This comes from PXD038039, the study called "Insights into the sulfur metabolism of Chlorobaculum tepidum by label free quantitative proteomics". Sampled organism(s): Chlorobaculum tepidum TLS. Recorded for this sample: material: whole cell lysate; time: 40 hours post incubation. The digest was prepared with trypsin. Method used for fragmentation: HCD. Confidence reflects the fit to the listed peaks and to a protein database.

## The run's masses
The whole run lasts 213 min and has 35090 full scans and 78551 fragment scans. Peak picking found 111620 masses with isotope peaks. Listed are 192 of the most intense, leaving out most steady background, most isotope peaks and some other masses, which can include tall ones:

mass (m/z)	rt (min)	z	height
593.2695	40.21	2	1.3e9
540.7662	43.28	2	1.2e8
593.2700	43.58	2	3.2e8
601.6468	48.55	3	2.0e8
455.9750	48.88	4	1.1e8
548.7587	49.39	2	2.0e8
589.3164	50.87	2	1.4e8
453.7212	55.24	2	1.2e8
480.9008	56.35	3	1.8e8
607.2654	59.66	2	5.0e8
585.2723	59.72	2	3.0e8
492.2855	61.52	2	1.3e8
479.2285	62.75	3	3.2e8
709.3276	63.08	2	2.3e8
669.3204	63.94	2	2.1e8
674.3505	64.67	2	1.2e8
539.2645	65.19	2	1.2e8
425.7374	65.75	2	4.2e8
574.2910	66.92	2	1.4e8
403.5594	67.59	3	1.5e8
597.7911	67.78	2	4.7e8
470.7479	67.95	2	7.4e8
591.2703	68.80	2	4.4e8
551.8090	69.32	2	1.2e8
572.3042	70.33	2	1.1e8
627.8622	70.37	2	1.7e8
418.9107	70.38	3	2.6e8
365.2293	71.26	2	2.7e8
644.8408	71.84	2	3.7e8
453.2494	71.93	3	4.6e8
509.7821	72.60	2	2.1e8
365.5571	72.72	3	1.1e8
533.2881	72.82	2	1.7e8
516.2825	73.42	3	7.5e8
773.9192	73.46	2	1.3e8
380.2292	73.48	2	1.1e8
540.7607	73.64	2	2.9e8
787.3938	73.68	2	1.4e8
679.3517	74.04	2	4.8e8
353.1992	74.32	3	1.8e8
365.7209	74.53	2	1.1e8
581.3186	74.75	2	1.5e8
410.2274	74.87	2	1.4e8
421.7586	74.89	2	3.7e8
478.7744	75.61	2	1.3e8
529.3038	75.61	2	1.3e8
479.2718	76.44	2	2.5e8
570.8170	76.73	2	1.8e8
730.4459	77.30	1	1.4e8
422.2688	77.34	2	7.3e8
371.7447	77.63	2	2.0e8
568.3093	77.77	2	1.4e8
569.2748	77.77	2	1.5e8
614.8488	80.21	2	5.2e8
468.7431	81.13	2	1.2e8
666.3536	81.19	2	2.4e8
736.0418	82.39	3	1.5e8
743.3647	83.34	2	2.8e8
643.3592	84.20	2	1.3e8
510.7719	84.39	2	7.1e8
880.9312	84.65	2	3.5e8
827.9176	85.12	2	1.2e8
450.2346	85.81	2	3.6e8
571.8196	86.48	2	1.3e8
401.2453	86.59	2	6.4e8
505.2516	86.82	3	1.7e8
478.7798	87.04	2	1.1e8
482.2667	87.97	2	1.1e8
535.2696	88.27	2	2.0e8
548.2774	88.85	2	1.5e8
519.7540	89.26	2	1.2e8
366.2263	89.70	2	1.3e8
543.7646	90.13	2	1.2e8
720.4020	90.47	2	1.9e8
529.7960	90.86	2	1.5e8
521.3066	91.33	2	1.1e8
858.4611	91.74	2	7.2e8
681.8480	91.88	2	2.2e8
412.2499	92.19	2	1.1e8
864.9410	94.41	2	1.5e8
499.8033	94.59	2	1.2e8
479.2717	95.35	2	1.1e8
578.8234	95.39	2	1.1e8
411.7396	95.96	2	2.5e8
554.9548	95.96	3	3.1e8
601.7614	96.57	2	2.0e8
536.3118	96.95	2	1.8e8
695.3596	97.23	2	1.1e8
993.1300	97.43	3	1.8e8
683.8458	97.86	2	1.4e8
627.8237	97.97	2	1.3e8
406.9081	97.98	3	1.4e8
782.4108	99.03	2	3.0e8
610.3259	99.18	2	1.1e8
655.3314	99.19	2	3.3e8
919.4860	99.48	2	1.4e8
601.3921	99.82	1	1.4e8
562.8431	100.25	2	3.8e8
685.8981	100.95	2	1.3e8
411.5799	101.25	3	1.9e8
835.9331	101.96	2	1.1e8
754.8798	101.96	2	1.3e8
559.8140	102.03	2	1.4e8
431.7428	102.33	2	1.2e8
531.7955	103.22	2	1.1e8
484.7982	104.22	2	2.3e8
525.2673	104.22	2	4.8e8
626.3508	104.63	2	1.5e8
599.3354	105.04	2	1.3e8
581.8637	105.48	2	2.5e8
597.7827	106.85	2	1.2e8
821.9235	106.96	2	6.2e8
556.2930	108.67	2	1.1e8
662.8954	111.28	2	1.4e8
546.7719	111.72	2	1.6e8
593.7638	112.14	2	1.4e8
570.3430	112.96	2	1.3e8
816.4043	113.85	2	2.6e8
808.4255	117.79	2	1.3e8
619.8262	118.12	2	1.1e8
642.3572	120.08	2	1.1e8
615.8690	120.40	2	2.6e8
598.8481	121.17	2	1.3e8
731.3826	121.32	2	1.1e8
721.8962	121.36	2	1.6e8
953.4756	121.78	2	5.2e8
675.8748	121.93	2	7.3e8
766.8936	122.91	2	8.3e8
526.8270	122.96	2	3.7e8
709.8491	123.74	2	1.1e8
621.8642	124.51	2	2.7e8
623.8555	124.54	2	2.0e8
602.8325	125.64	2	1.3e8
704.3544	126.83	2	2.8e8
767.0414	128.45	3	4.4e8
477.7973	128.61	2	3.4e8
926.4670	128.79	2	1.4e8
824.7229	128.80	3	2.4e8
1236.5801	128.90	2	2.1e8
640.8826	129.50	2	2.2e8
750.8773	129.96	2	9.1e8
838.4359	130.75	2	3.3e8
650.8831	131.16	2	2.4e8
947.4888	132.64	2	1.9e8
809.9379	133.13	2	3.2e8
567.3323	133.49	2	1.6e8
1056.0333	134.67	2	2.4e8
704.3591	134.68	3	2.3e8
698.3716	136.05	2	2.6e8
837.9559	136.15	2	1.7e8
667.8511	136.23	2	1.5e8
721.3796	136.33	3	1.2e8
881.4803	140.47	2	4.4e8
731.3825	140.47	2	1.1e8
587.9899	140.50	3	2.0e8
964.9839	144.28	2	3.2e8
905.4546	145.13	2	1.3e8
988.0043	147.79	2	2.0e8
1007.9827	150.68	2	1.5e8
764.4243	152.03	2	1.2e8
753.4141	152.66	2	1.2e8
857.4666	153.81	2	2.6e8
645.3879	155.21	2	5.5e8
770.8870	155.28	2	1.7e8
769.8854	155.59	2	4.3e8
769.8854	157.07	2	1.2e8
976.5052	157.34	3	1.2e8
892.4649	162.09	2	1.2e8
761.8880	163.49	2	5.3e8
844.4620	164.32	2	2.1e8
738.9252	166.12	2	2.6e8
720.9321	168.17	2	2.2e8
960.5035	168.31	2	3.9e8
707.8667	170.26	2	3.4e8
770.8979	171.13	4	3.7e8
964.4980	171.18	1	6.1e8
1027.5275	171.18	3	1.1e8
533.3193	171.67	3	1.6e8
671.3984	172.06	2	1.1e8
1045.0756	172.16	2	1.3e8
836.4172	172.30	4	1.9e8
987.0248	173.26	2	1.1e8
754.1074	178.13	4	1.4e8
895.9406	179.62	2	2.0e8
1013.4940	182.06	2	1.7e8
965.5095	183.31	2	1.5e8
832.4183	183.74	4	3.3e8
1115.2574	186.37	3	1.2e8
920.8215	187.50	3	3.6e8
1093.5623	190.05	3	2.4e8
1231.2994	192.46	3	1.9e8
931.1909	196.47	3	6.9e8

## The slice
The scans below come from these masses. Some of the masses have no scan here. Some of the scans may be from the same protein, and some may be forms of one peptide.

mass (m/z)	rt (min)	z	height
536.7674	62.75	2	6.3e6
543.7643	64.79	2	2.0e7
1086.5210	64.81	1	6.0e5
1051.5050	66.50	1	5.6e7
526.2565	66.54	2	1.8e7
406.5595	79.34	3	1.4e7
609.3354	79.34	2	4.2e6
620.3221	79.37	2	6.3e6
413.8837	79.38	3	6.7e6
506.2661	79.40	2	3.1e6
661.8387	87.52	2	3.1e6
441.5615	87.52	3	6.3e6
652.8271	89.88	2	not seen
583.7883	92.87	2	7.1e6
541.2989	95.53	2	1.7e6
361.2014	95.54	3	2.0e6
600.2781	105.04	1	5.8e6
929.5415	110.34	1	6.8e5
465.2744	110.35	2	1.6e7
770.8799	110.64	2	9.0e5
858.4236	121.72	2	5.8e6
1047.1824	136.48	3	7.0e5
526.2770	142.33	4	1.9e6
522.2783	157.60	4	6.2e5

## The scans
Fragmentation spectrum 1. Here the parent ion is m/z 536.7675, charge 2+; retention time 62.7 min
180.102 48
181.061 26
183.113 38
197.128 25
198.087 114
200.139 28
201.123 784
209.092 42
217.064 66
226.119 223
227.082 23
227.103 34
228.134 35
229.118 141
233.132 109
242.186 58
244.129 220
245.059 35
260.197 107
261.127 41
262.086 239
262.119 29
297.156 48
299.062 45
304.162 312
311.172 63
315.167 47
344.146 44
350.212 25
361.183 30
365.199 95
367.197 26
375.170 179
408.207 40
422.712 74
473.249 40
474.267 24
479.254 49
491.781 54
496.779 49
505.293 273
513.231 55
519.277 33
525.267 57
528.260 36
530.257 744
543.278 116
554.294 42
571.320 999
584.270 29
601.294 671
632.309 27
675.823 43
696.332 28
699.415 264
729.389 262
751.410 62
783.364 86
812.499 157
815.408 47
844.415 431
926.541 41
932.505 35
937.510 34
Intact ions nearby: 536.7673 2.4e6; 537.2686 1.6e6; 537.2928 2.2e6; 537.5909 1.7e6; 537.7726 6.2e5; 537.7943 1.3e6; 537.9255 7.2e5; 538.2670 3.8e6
Suggested sequence: no peptide assigned

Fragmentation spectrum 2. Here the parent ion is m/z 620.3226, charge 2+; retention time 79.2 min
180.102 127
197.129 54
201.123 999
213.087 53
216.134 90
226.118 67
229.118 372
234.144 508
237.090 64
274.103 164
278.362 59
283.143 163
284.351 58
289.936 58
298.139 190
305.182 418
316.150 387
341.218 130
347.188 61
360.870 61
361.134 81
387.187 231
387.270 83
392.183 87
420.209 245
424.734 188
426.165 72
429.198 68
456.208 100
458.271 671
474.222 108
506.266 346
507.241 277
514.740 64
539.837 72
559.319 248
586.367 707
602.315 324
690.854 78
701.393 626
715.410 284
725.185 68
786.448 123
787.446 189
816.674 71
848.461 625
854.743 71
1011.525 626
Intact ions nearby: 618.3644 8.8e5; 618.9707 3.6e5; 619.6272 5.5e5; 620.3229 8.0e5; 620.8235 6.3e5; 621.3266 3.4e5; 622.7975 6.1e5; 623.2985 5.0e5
Suggested sequence: DIYFDKPVSR [high, 99%]
Explained peaks:
ion	m/z
internal-PV	197.129
a2	201.123
b2	229.118
b3	392.183
y7(2+)	424.734
internal-YFD	426.165
y4	458.271
y8(2+)	506.266
y5	586.367
y6	701.393
y7	848.461
y8	1011.525
Probably co-isolated: LM[Oxidation]AHDENNEAGVGDLVR, 3+, precursor 619.29. Ions: y3 387.270, y5 559.319, y7 715.410, y8 786.448

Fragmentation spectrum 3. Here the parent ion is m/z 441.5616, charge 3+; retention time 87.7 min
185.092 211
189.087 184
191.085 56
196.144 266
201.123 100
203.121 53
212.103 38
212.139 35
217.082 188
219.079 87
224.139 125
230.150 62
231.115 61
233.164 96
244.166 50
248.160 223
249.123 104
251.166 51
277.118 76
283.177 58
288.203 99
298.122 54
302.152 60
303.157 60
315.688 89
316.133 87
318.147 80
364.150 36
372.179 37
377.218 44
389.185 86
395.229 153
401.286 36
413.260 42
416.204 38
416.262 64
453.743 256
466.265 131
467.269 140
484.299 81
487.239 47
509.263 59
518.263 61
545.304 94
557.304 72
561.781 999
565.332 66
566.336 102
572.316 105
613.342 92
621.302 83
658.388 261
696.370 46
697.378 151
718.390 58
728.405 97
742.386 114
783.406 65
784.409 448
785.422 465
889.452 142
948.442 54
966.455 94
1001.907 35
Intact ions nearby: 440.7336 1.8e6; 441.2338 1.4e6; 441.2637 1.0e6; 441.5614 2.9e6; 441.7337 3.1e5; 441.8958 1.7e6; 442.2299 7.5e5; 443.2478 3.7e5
Suggested sequence: SISEFEEAVRR [high, 99%]
Explained peaks:
ion	m/z
b2	201.123
y4(2+)	251.166
y5(2+)	315.688
internal-SEF	364.150
y3-NH3	413.260
y7(2+)	453.743
y4-NH3	484.299
y8-H2O(2+)	509.263
y8(2+)	518.263
y9(2+)	561.781
y5-NH3	613.342
y6-NH3	742.386
y7-NH3	889.452

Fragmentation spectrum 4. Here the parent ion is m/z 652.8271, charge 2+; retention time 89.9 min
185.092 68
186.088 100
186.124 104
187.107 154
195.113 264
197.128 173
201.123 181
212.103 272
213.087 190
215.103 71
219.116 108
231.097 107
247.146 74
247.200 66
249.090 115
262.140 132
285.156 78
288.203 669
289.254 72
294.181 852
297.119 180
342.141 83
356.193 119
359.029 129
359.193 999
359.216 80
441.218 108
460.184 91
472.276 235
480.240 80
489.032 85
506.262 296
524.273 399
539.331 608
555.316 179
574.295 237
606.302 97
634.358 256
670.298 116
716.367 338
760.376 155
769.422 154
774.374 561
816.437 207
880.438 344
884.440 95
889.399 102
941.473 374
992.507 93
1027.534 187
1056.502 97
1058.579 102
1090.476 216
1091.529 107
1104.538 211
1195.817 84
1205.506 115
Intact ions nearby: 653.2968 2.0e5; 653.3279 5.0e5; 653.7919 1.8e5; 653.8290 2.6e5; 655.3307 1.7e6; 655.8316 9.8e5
Suggested sequence: SLYGDTEPPGLR [high, 99%]
Explained peaks:
ion	m/z
b2	201.123
y2	288.203
y5	539.331
y7	769.422
y8	884.440
y9	941.473
y10	1104.538

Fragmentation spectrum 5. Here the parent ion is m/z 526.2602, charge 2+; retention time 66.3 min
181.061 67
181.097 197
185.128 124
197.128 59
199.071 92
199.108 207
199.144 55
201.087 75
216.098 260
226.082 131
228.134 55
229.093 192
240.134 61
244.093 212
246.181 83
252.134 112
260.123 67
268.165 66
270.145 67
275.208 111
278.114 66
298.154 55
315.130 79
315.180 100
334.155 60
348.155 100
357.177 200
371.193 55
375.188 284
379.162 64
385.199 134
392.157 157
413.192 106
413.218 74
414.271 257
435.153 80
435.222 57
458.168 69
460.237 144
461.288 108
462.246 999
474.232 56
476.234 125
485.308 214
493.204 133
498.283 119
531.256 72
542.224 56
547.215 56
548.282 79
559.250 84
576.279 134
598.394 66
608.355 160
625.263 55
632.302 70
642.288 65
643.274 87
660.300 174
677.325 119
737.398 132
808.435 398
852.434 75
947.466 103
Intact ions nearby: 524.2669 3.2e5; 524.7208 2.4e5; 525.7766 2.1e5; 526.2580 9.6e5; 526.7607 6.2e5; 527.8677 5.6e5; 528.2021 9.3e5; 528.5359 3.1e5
Suggested sequence: NEAEFWKK [fairly high, 90%]
Explained peaks:
ion	m/z
a2	216.098
b2-H2O	226.082
b2	244.093
y2	275.208
b3	315.130
internal-AEF	348.155
y7-H2O(2+)	460.237
y3	461.288
internal-FWK	462.246
y4	608.355
y5	737.398
y6	808.435

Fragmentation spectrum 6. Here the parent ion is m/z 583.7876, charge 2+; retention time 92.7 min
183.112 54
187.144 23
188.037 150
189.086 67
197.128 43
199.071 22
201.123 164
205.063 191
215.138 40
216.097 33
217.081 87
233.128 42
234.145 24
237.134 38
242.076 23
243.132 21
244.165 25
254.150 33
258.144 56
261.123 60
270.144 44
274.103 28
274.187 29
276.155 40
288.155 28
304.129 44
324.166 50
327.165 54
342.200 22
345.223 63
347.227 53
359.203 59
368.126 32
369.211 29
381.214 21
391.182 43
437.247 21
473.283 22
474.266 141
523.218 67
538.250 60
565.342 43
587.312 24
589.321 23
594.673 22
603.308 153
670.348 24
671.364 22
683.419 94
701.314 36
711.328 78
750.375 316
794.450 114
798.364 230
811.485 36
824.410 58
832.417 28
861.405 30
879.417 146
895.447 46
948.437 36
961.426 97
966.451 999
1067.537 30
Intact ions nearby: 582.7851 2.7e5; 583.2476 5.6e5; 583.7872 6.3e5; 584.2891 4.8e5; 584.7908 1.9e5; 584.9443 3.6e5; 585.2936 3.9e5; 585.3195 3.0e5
Suggested sequence: SISEFEEAVR [high, 99%]
Explained peaks:
ion	m/z
b2-H2O	183.112
internal-SE-CO	189.086
internal-SE-H2O	199.071
b2	201.123
internal-SE	217.081
b3-H2O	270.144
y2	274.187
b3	288.155
y3	345.223
y4	474.266
y5	603.308
y6	750.375
y7-H2O	861.405
y7	879.417
y8-H2O	948.437
y8	966.451

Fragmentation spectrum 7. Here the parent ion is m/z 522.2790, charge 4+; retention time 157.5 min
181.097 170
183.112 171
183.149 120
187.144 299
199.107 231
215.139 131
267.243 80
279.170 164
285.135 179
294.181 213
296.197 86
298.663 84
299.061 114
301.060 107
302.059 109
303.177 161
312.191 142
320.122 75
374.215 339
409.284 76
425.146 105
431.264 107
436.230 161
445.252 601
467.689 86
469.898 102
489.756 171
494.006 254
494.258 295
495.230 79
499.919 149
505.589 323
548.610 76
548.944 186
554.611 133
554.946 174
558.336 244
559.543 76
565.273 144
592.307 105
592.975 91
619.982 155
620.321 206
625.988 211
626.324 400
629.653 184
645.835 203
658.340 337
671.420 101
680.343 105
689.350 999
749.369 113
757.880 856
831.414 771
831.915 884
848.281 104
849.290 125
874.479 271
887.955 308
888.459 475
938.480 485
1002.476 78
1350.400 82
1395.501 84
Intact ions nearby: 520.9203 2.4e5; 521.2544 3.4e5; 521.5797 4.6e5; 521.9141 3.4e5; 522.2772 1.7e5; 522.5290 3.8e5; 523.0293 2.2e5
Suggested sequence: IPTLFHSMERPVLEFNR [high, 99%]
Explained peaks:
ion	m/z
internal-PT-H2O	181.097
a2	183.149
internal-TL-CO	187.144
internal-PT	199.107
internal-TL	215.139
internal-FH	285.135
b3-H2O	294.181
b3	312.191
y3	436.230
y16(4+)	494.006
y16(4+)+i	494.258
y12(3+)	505.589
y13(3+)	554.611
y13(3+)+i	554.946
y4	565.273
y14(3+)	592.307
y15(3+)	625.988
y15(3+)+i	626.324
y10(2+)	645.835
y16(3+)	658.340
y11-H2O(2+)	680.343
y11(2+)	689.350
y12-NH3(2+)	749.369
y12(2+)	757.880
y13(2+)	831.414
y13(2+)+i	831.915
y7	874.479
y14(2+)	887.955
y14(2+)+i	888.459
y15(2+)	938.480

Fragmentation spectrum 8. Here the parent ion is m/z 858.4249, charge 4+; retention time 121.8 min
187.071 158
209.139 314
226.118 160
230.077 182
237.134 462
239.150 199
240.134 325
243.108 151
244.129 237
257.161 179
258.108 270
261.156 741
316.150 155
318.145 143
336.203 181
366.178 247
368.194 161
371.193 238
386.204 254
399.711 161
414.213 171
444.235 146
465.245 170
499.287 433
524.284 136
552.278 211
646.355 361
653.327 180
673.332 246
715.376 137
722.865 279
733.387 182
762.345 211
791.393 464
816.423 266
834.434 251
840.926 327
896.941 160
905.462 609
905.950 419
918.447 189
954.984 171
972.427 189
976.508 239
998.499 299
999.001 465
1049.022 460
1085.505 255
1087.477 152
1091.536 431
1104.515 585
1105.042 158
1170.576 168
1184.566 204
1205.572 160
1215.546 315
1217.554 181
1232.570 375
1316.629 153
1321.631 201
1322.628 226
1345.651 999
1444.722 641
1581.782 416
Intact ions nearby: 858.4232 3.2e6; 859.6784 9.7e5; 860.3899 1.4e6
Suggested sequence: no peptide assigned
Part of the spectrum fits: KQEIFSTAADNQTSVEVHVLQGERPMASDNK, 4+, precursor 858.17. Ions: b2 257.161, y2 261.156, b3 386.204, b4 499.287, b5 646.355, b6 733.387, y7 762.345, b7 834.434, y8 918.447, b9 976.508, b10 1091.536, y10 1104.515, b11 1205.572, y11 1232.570, y12 1345.651, y13 1444.722, y14 1581.782

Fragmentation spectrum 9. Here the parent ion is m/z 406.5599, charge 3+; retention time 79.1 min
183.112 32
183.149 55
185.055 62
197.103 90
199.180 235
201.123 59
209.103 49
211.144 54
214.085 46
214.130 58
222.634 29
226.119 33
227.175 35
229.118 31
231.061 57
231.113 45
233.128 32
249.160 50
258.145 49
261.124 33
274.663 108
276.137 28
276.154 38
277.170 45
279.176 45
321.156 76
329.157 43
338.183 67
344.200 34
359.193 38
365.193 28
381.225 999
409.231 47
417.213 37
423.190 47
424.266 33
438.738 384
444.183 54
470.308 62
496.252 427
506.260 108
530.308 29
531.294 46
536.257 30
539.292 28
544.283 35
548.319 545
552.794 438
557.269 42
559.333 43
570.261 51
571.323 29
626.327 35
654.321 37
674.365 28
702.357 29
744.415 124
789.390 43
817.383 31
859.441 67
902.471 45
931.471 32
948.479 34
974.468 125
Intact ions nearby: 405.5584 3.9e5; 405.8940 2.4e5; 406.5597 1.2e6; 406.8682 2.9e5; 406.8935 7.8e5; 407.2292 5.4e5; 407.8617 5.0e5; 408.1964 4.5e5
Suggested sequence: ILDDGRPLYR [high, 99%]
Explained peaks:
ion	m/z
internal-PL-CO	183.149
a2	199.180
internal-LD-CO	201.123
internal-PL	211.144
internal-GR	214.130
b2	227.175
internal-LD	229.118
internal-DD	231.061
y4(2+)	274.663
y2-NH3	321.156
internal-DGR	329.157
y2	338.183
y5-NH3(2+)	344.200
y6(2+)	381.225
internal-GRPL	424.266
y7(2+)	438.738
internal-DDGR	444.183
y8(2+)	496.252
y4-H2O	530.308
y4-NH3	531.294
y9-NH3(2+)	544.283
y4	548.319
y9(2+)	552.794
y6-NH3	744.415
y7-NH3	859.441
y8-NH3	974.468

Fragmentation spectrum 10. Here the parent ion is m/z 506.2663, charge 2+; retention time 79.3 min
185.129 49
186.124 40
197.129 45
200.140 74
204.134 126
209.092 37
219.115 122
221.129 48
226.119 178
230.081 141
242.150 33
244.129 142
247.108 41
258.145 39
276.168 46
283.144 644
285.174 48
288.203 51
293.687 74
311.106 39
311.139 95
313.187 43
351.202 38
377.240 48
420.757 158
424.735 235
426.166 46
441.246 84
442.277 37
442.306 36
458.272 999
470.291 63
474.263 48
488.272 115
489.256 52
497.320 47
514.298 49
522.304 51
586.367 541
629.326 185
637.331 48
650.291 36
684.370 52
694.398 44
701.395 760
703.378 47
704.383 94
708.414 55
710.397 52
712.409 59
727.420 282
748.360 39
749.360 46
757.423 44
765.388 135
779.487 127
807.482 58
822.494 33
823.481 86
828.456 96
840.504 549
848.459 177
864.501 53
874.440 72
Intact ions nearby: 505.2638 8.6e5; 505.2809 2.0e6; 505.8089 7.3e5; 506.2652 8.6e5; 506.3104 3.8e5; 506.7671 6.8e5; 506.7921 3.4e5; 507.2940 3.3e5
Relative to scan 2, this peptide measures about 228.11 Da lighter. The two peak together, so the shorter may have broken off the longer in the ion source. Shared peaks include that scan's y4, y5, y6, y7 and y7(2+).
Suggested sequence: YFDKPVSR [fairly high, 95%]
Explained peaks:
ion	m/z
internal-PV	197.129
y4-NH3(2+)	221.129
internal-DK	244.129
a2	283.144
y5-NH3(2+)	285.174
y5(2+)	293.687
b2	311.139
y6(2+)	351.202
y7(2+)	424.735
b3	426.166
y4-NH3	441.246
y4	458.272
y5	586.367
y6-NH3	684.370
y6	701.395
y7	848.459

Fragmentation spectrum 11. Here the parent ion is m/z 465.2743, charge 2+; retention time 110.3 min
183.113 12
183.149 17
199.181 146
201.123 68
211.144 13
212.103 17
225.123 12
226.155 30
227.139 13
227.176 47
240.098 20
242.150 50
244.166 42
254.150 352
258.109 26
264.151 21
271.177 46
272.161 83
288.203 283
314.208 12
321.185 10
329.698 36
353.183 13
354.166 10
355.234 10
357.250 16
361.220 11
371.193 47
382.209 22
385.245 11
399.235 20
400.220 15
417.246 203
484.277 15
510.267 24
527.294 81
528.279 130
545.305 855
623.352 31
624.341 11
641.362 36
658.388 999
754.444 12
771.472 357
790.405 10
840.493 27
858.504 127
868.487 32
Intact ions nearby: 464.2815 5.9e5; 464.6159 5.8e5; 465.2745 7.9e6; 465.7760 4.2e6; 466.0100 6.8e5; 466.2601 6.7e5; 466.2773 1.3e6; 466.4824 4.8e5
Suggested sequence: ASLLQELR [high, 99%]
Explained peaks:
ion	m/z
internal-SL-H2O	183.113
internal-LL-CO	199.181
internal-SL	201.123
internal-LL	227.176
internal-QE-H2O	240.098
internal-LQ	242.150
a3	244.166
b3-H2O	254.150
internal-QE	258.109
y4-H2O(2+)	264.151
y2-NH3	271.177
b3	272.161
y2	288.203
internal-SLL	314.208
y5-NH3(2+)	321.185
y5(2+)	329.698
internal-LQE-H2O	353.183
internal-LLQ	355.234
a4	357.250
internal-LQE	371.193
b4	385.245
y3-H2O	399.235
y3-NH3	400.220
y3	417.246
internal-LLQE	484.277
y4-H2O	527.294
y4-NH3	528.279
y4	545.305
b6-H2O	624.341
y5-NH3	641.362
y5	658.388
y6-NH3	754.444
y6	771.472
y7-H2O	840.493
y7	858.504

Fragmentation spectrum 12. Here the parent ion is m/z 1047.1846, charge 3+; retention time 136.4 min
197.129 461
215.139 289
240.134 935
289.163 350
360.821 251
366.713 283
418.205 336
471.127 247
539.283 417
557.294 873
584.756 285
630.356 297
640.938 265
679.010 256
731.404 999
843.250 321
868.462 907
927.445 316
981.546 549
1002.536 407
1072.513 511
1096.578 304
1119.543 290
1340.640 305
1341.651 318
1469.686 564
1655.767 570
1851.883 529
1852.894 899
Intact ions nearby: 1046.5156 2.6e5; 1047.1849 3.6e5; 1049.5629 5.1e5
Suggested sequence: no peptide assigned
Part of the spectrum fits: AVEKEIESGELTPVWEDEDIHTVIENR, 3+, precursor 1046.51. Ions: y2 289.163, y3 418.205, b5 557.294, y5 630.356, y6 731.404, y7 868.462, y8 981.546, b10 1072.513, y9 1096.578, y11 1340.640, y12 1469.686, y13 1655.767, y15 1851.883

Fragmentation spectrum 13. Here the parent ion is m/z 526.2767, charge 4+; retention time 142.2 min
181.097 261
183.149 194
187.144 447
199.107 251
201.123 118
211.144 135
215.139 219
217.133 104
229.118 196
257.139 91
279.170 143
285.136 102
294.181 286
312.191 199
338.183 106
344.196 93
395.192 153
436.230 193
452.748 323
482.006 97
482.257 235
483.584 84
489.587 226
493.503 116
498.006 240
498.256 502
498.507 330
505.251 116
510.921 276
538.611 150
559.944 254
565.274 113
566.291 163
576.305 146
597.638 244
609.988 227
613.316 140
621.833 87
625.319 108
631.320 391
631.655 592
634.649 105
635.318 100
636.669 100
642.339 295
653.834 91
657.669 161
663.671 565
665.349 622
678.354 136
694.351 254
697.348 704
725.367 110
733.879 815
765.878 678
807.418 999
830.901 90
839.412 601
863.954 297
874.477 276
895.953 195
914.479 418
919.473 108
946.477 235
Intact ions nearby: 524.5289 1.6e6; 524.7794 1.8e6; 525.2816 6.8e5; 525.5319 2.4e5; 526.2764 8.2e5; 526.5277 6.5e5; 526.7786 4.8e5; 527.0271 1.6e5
Compared with scan 7, the neutral mass is about 15.99 Da heavier. Shared peaks include scan 7's b3, y3, y4 and y7. Moved by the same mass, divided by the ion's charge: that scan's y10(2+) to 653.834, y11(2+) to 697.348, y12(2+) to 765.878, y12(3+) to 510.921, y13(2+) to 839.412.
Suggested sequence: IPTLFHSM[Oxidation]ERPVLEFNR [high, 99%]
Explained peaks:
ion	m/z
a2	183.149
b2	211.144
b3-H2O	294.181
b3	312.191
y8(3+)	344.196
y3	436.230
y16(4+)	498.006
y16(4+)+i	498.256
y16(4+)+2i	498.507
y12(3+)	510.921
y13(3+)	559.944
y4	565.274
y14(3+)	597.638
y10-CH4SO(2+)	621.833
y15(3+)	631.320
y15(3+)+i	631.655
y10(2+)	653.834
y16(3+)	663.671
y11-CH4SO(2+)	665.349
y5	678.354
y11(2+)	697.348
y12-CH4SO(2+)	733.879
y12(2+)	765.878
y13-NH3(2+)	830.901
y13(2+)	839.412
y14-CH4SO(2+)	863.954
y7	874.477
y14(2+)	895.953
y15-CH4SO(2+)	914.479
y15(2+)	946.477

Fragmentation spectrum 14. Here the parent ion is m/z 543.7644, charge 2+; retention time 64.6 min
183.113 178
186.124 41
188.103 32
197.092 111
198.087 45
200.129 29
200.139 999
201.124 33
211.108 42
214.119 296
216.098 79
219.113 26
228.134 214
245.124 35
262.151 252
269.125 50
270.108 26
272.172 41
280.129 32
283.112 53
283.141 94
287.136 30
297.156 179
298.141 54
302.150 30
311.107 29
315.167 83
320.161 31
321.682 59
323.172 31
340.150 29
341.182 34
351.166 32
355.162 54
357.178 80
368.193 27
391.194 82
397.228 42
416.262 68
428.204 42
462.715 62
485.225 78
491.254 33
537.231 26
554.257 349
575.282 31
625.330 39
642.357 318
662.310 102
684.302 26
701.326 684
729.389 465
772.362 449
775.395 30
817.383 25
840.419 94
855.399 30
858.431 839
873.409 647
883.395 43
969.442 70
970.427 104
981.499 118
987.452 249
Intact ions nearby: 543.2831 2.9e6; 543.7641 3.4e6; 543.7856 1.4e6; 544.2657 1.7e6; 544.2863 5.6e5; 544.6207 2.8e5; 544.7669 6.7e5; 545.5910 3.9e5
Suggested sequence: VNTAFYESR [high, 99%]
Explained peaks:
ion	m/z
a2	186.124
internal-NT-CO	188.103
b2-NH3	197.092
internal-NT-H2O	198.087
b2	214.119
internal-NT	216.098
internal-AF	219.113
y2-NH3	245.124
y2	262.151
internal-NTA-H2O	269.125
internal-NTA	287.136
b3-H2O	297.156
b3-NH3	298.141
internal-TAF-H2O	302.150
b3	315.167
internal-TAF	320.161
y5(2+)	351.166
b4-H2O	368.193
y3	391.194
y7-H2O(2+)	428.204
y8-H2O(2+)	485.225
y4-NH3	537.231
y4	554.257
y5-NH3	684.302
y5	701.326
y6	772.362
y7-H2O	855.399
y7	873.409
y8-H2O	969.442
y8-NH3	970.427
y8	987.452
Probably co-isolated: NIESPEQLR, 2+, precursor 543.28. Ions: b2 228.134, b3 357.178, y3 416.262, y5 642.357, y6 729.389, y7 858.431

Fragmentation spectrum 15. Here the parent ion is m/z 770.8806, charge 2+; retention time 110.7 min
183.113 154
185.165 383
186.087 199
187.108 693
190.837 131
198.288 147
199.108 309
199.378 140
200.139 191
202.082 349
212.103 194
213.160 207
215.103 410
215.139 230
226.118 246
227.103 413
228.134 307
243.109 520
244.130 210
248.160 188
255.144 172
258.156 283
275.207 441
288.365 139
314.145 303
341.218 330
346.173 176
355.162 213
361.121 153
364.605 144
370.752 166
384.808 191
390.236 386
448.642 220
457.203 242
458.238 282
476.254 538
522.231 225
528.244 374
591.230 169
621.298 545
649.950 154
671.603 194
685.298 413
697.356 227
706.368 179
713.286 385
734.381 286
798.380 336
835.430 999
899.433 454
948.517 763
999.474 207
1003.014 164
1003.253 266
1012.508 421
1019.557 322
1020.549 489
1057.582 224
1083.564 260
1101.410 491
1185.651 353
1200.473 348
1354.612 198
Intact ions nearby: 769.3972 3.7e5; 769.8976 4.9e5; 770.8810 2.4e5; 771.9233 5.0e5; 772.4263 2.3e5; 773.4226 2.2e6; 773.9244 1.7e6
Suggested sequence: no reliable match
Part of the spectrum fits: DVNQALTLYAEM[Oxidation]R, 2+, precursor 770.38. Ions: b2 215.103, b4 457.203, y4 522.231, b5 528.244, y5 685.298, y6 798.380, y7 899.433, y8 1012.508

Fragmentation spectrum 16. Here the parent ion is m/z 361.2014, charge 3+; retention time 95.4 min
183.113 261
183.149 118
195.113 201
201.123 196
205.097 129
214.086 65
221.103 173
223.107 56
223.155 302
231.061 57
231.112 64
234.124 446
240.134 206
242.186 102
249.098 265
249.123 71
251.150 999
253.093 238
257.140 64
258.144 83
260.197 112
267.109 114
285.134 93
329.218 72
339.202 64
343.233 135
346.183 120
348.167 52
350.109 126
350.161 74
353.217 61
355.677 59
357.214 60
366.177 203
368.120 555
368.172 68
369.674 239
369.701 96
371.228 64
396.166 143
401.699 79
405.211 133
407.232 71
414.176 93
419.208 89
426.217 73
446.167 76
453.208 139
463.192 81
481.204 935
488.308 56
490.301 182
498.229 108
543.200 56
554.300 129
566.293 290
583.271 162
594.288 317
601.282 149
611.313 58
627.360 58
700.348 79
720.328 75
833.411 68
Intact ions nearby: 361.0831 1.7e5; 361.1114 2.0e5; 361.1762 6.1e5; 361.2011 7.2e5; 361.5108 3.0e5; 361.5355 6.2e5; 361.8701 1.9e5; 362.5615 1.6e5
Suggested sequence: LHDDIKEVL [high, 99%]
Explained peaks:
ion	m/z
a2	223.155
b2	251.150
b3-H2O	348.167
internal-IKE-H2O	353.217
internal-DIK	357.214
b3	366.177
internal-HDD	368.120
internal-IKE	371.228
b7(2+)	426.217
a4	453.208
b4-H2O	463.192
b4	481.204
y4	488.308
a5	566.293
b5	594.288
b7-H2O	833.411

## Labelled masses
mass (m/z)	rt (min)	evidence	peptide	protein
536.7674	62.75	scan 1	no label	-
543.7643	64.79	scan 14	VNTAFYESR	pyrF
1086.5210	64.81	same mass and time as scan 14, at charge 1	VNTAFYESR	pyrF
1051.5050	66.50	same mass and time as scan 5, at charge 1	NEAEFWKK	Lipoprotein (Q8KD76)
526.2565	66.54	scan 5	NEAEFWKK	Lipoprotein (Q8KD76)
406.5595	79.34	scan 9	ILDDGRPLYR	pyrF
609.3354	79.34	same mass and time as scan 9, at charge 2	ILDDGRPLYR	pyrF
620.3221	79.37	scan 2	DIYFDKPVSR	Lipoprotein (Q8KD76)
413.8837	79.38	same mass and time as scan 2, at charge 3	DIYFDKPVSR	Lipoprotein (Q8KD76)
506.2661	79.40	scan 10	YFDKPVSR	Lipoprotein (Q8KD76)
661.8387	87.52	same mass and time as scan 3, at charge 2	SISEFEEAVRR	pyrF
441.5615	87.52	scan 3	SISEFEEAVRR	pyrF
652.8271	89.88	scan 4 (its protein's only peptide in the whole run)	SLYGDTEPPGLR	BchE/P-methylase family protein (Q8KG96) (rests on one peptide)
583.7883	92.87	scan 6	SISEFEEAVR	pyrF
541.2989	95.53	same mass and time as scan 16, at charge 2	LHDDIKEVL	pyrF
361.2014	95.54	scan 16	LHDDIKEVL	pyrF
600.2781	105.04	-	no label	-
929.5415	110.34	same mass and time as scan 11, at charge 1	ASLLQELR	pyrF
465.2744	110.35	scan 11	ASLLQELR	pyrF
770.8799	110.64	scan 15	no label	-
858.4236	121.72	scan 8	no label	-
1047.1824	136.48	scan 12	no label	-
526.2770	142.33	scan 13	IPTLFHSM[Oxidation]ERPVLEFNR	pyrF
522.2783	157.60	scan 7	IPTLFHSMERPVLEFNR	pyrF

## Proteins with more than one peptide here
- Scans 2, 5 and 10: 3 peptides of Lipoprotein (CT1178, Q8KD76). These scans cover residues 229-238 and 265-272 of its 281 residues.
- Scans 3, 6, 7, 9, 11, 13, 14 and 16: 7 peptides of Orotidine-5'-phosphate decarboxylase (pyrF, Q8KG39). These scans cover residues 30-46, 61-69, 159-168, 192-199, 251-261 and 266-274 of its 274 residues.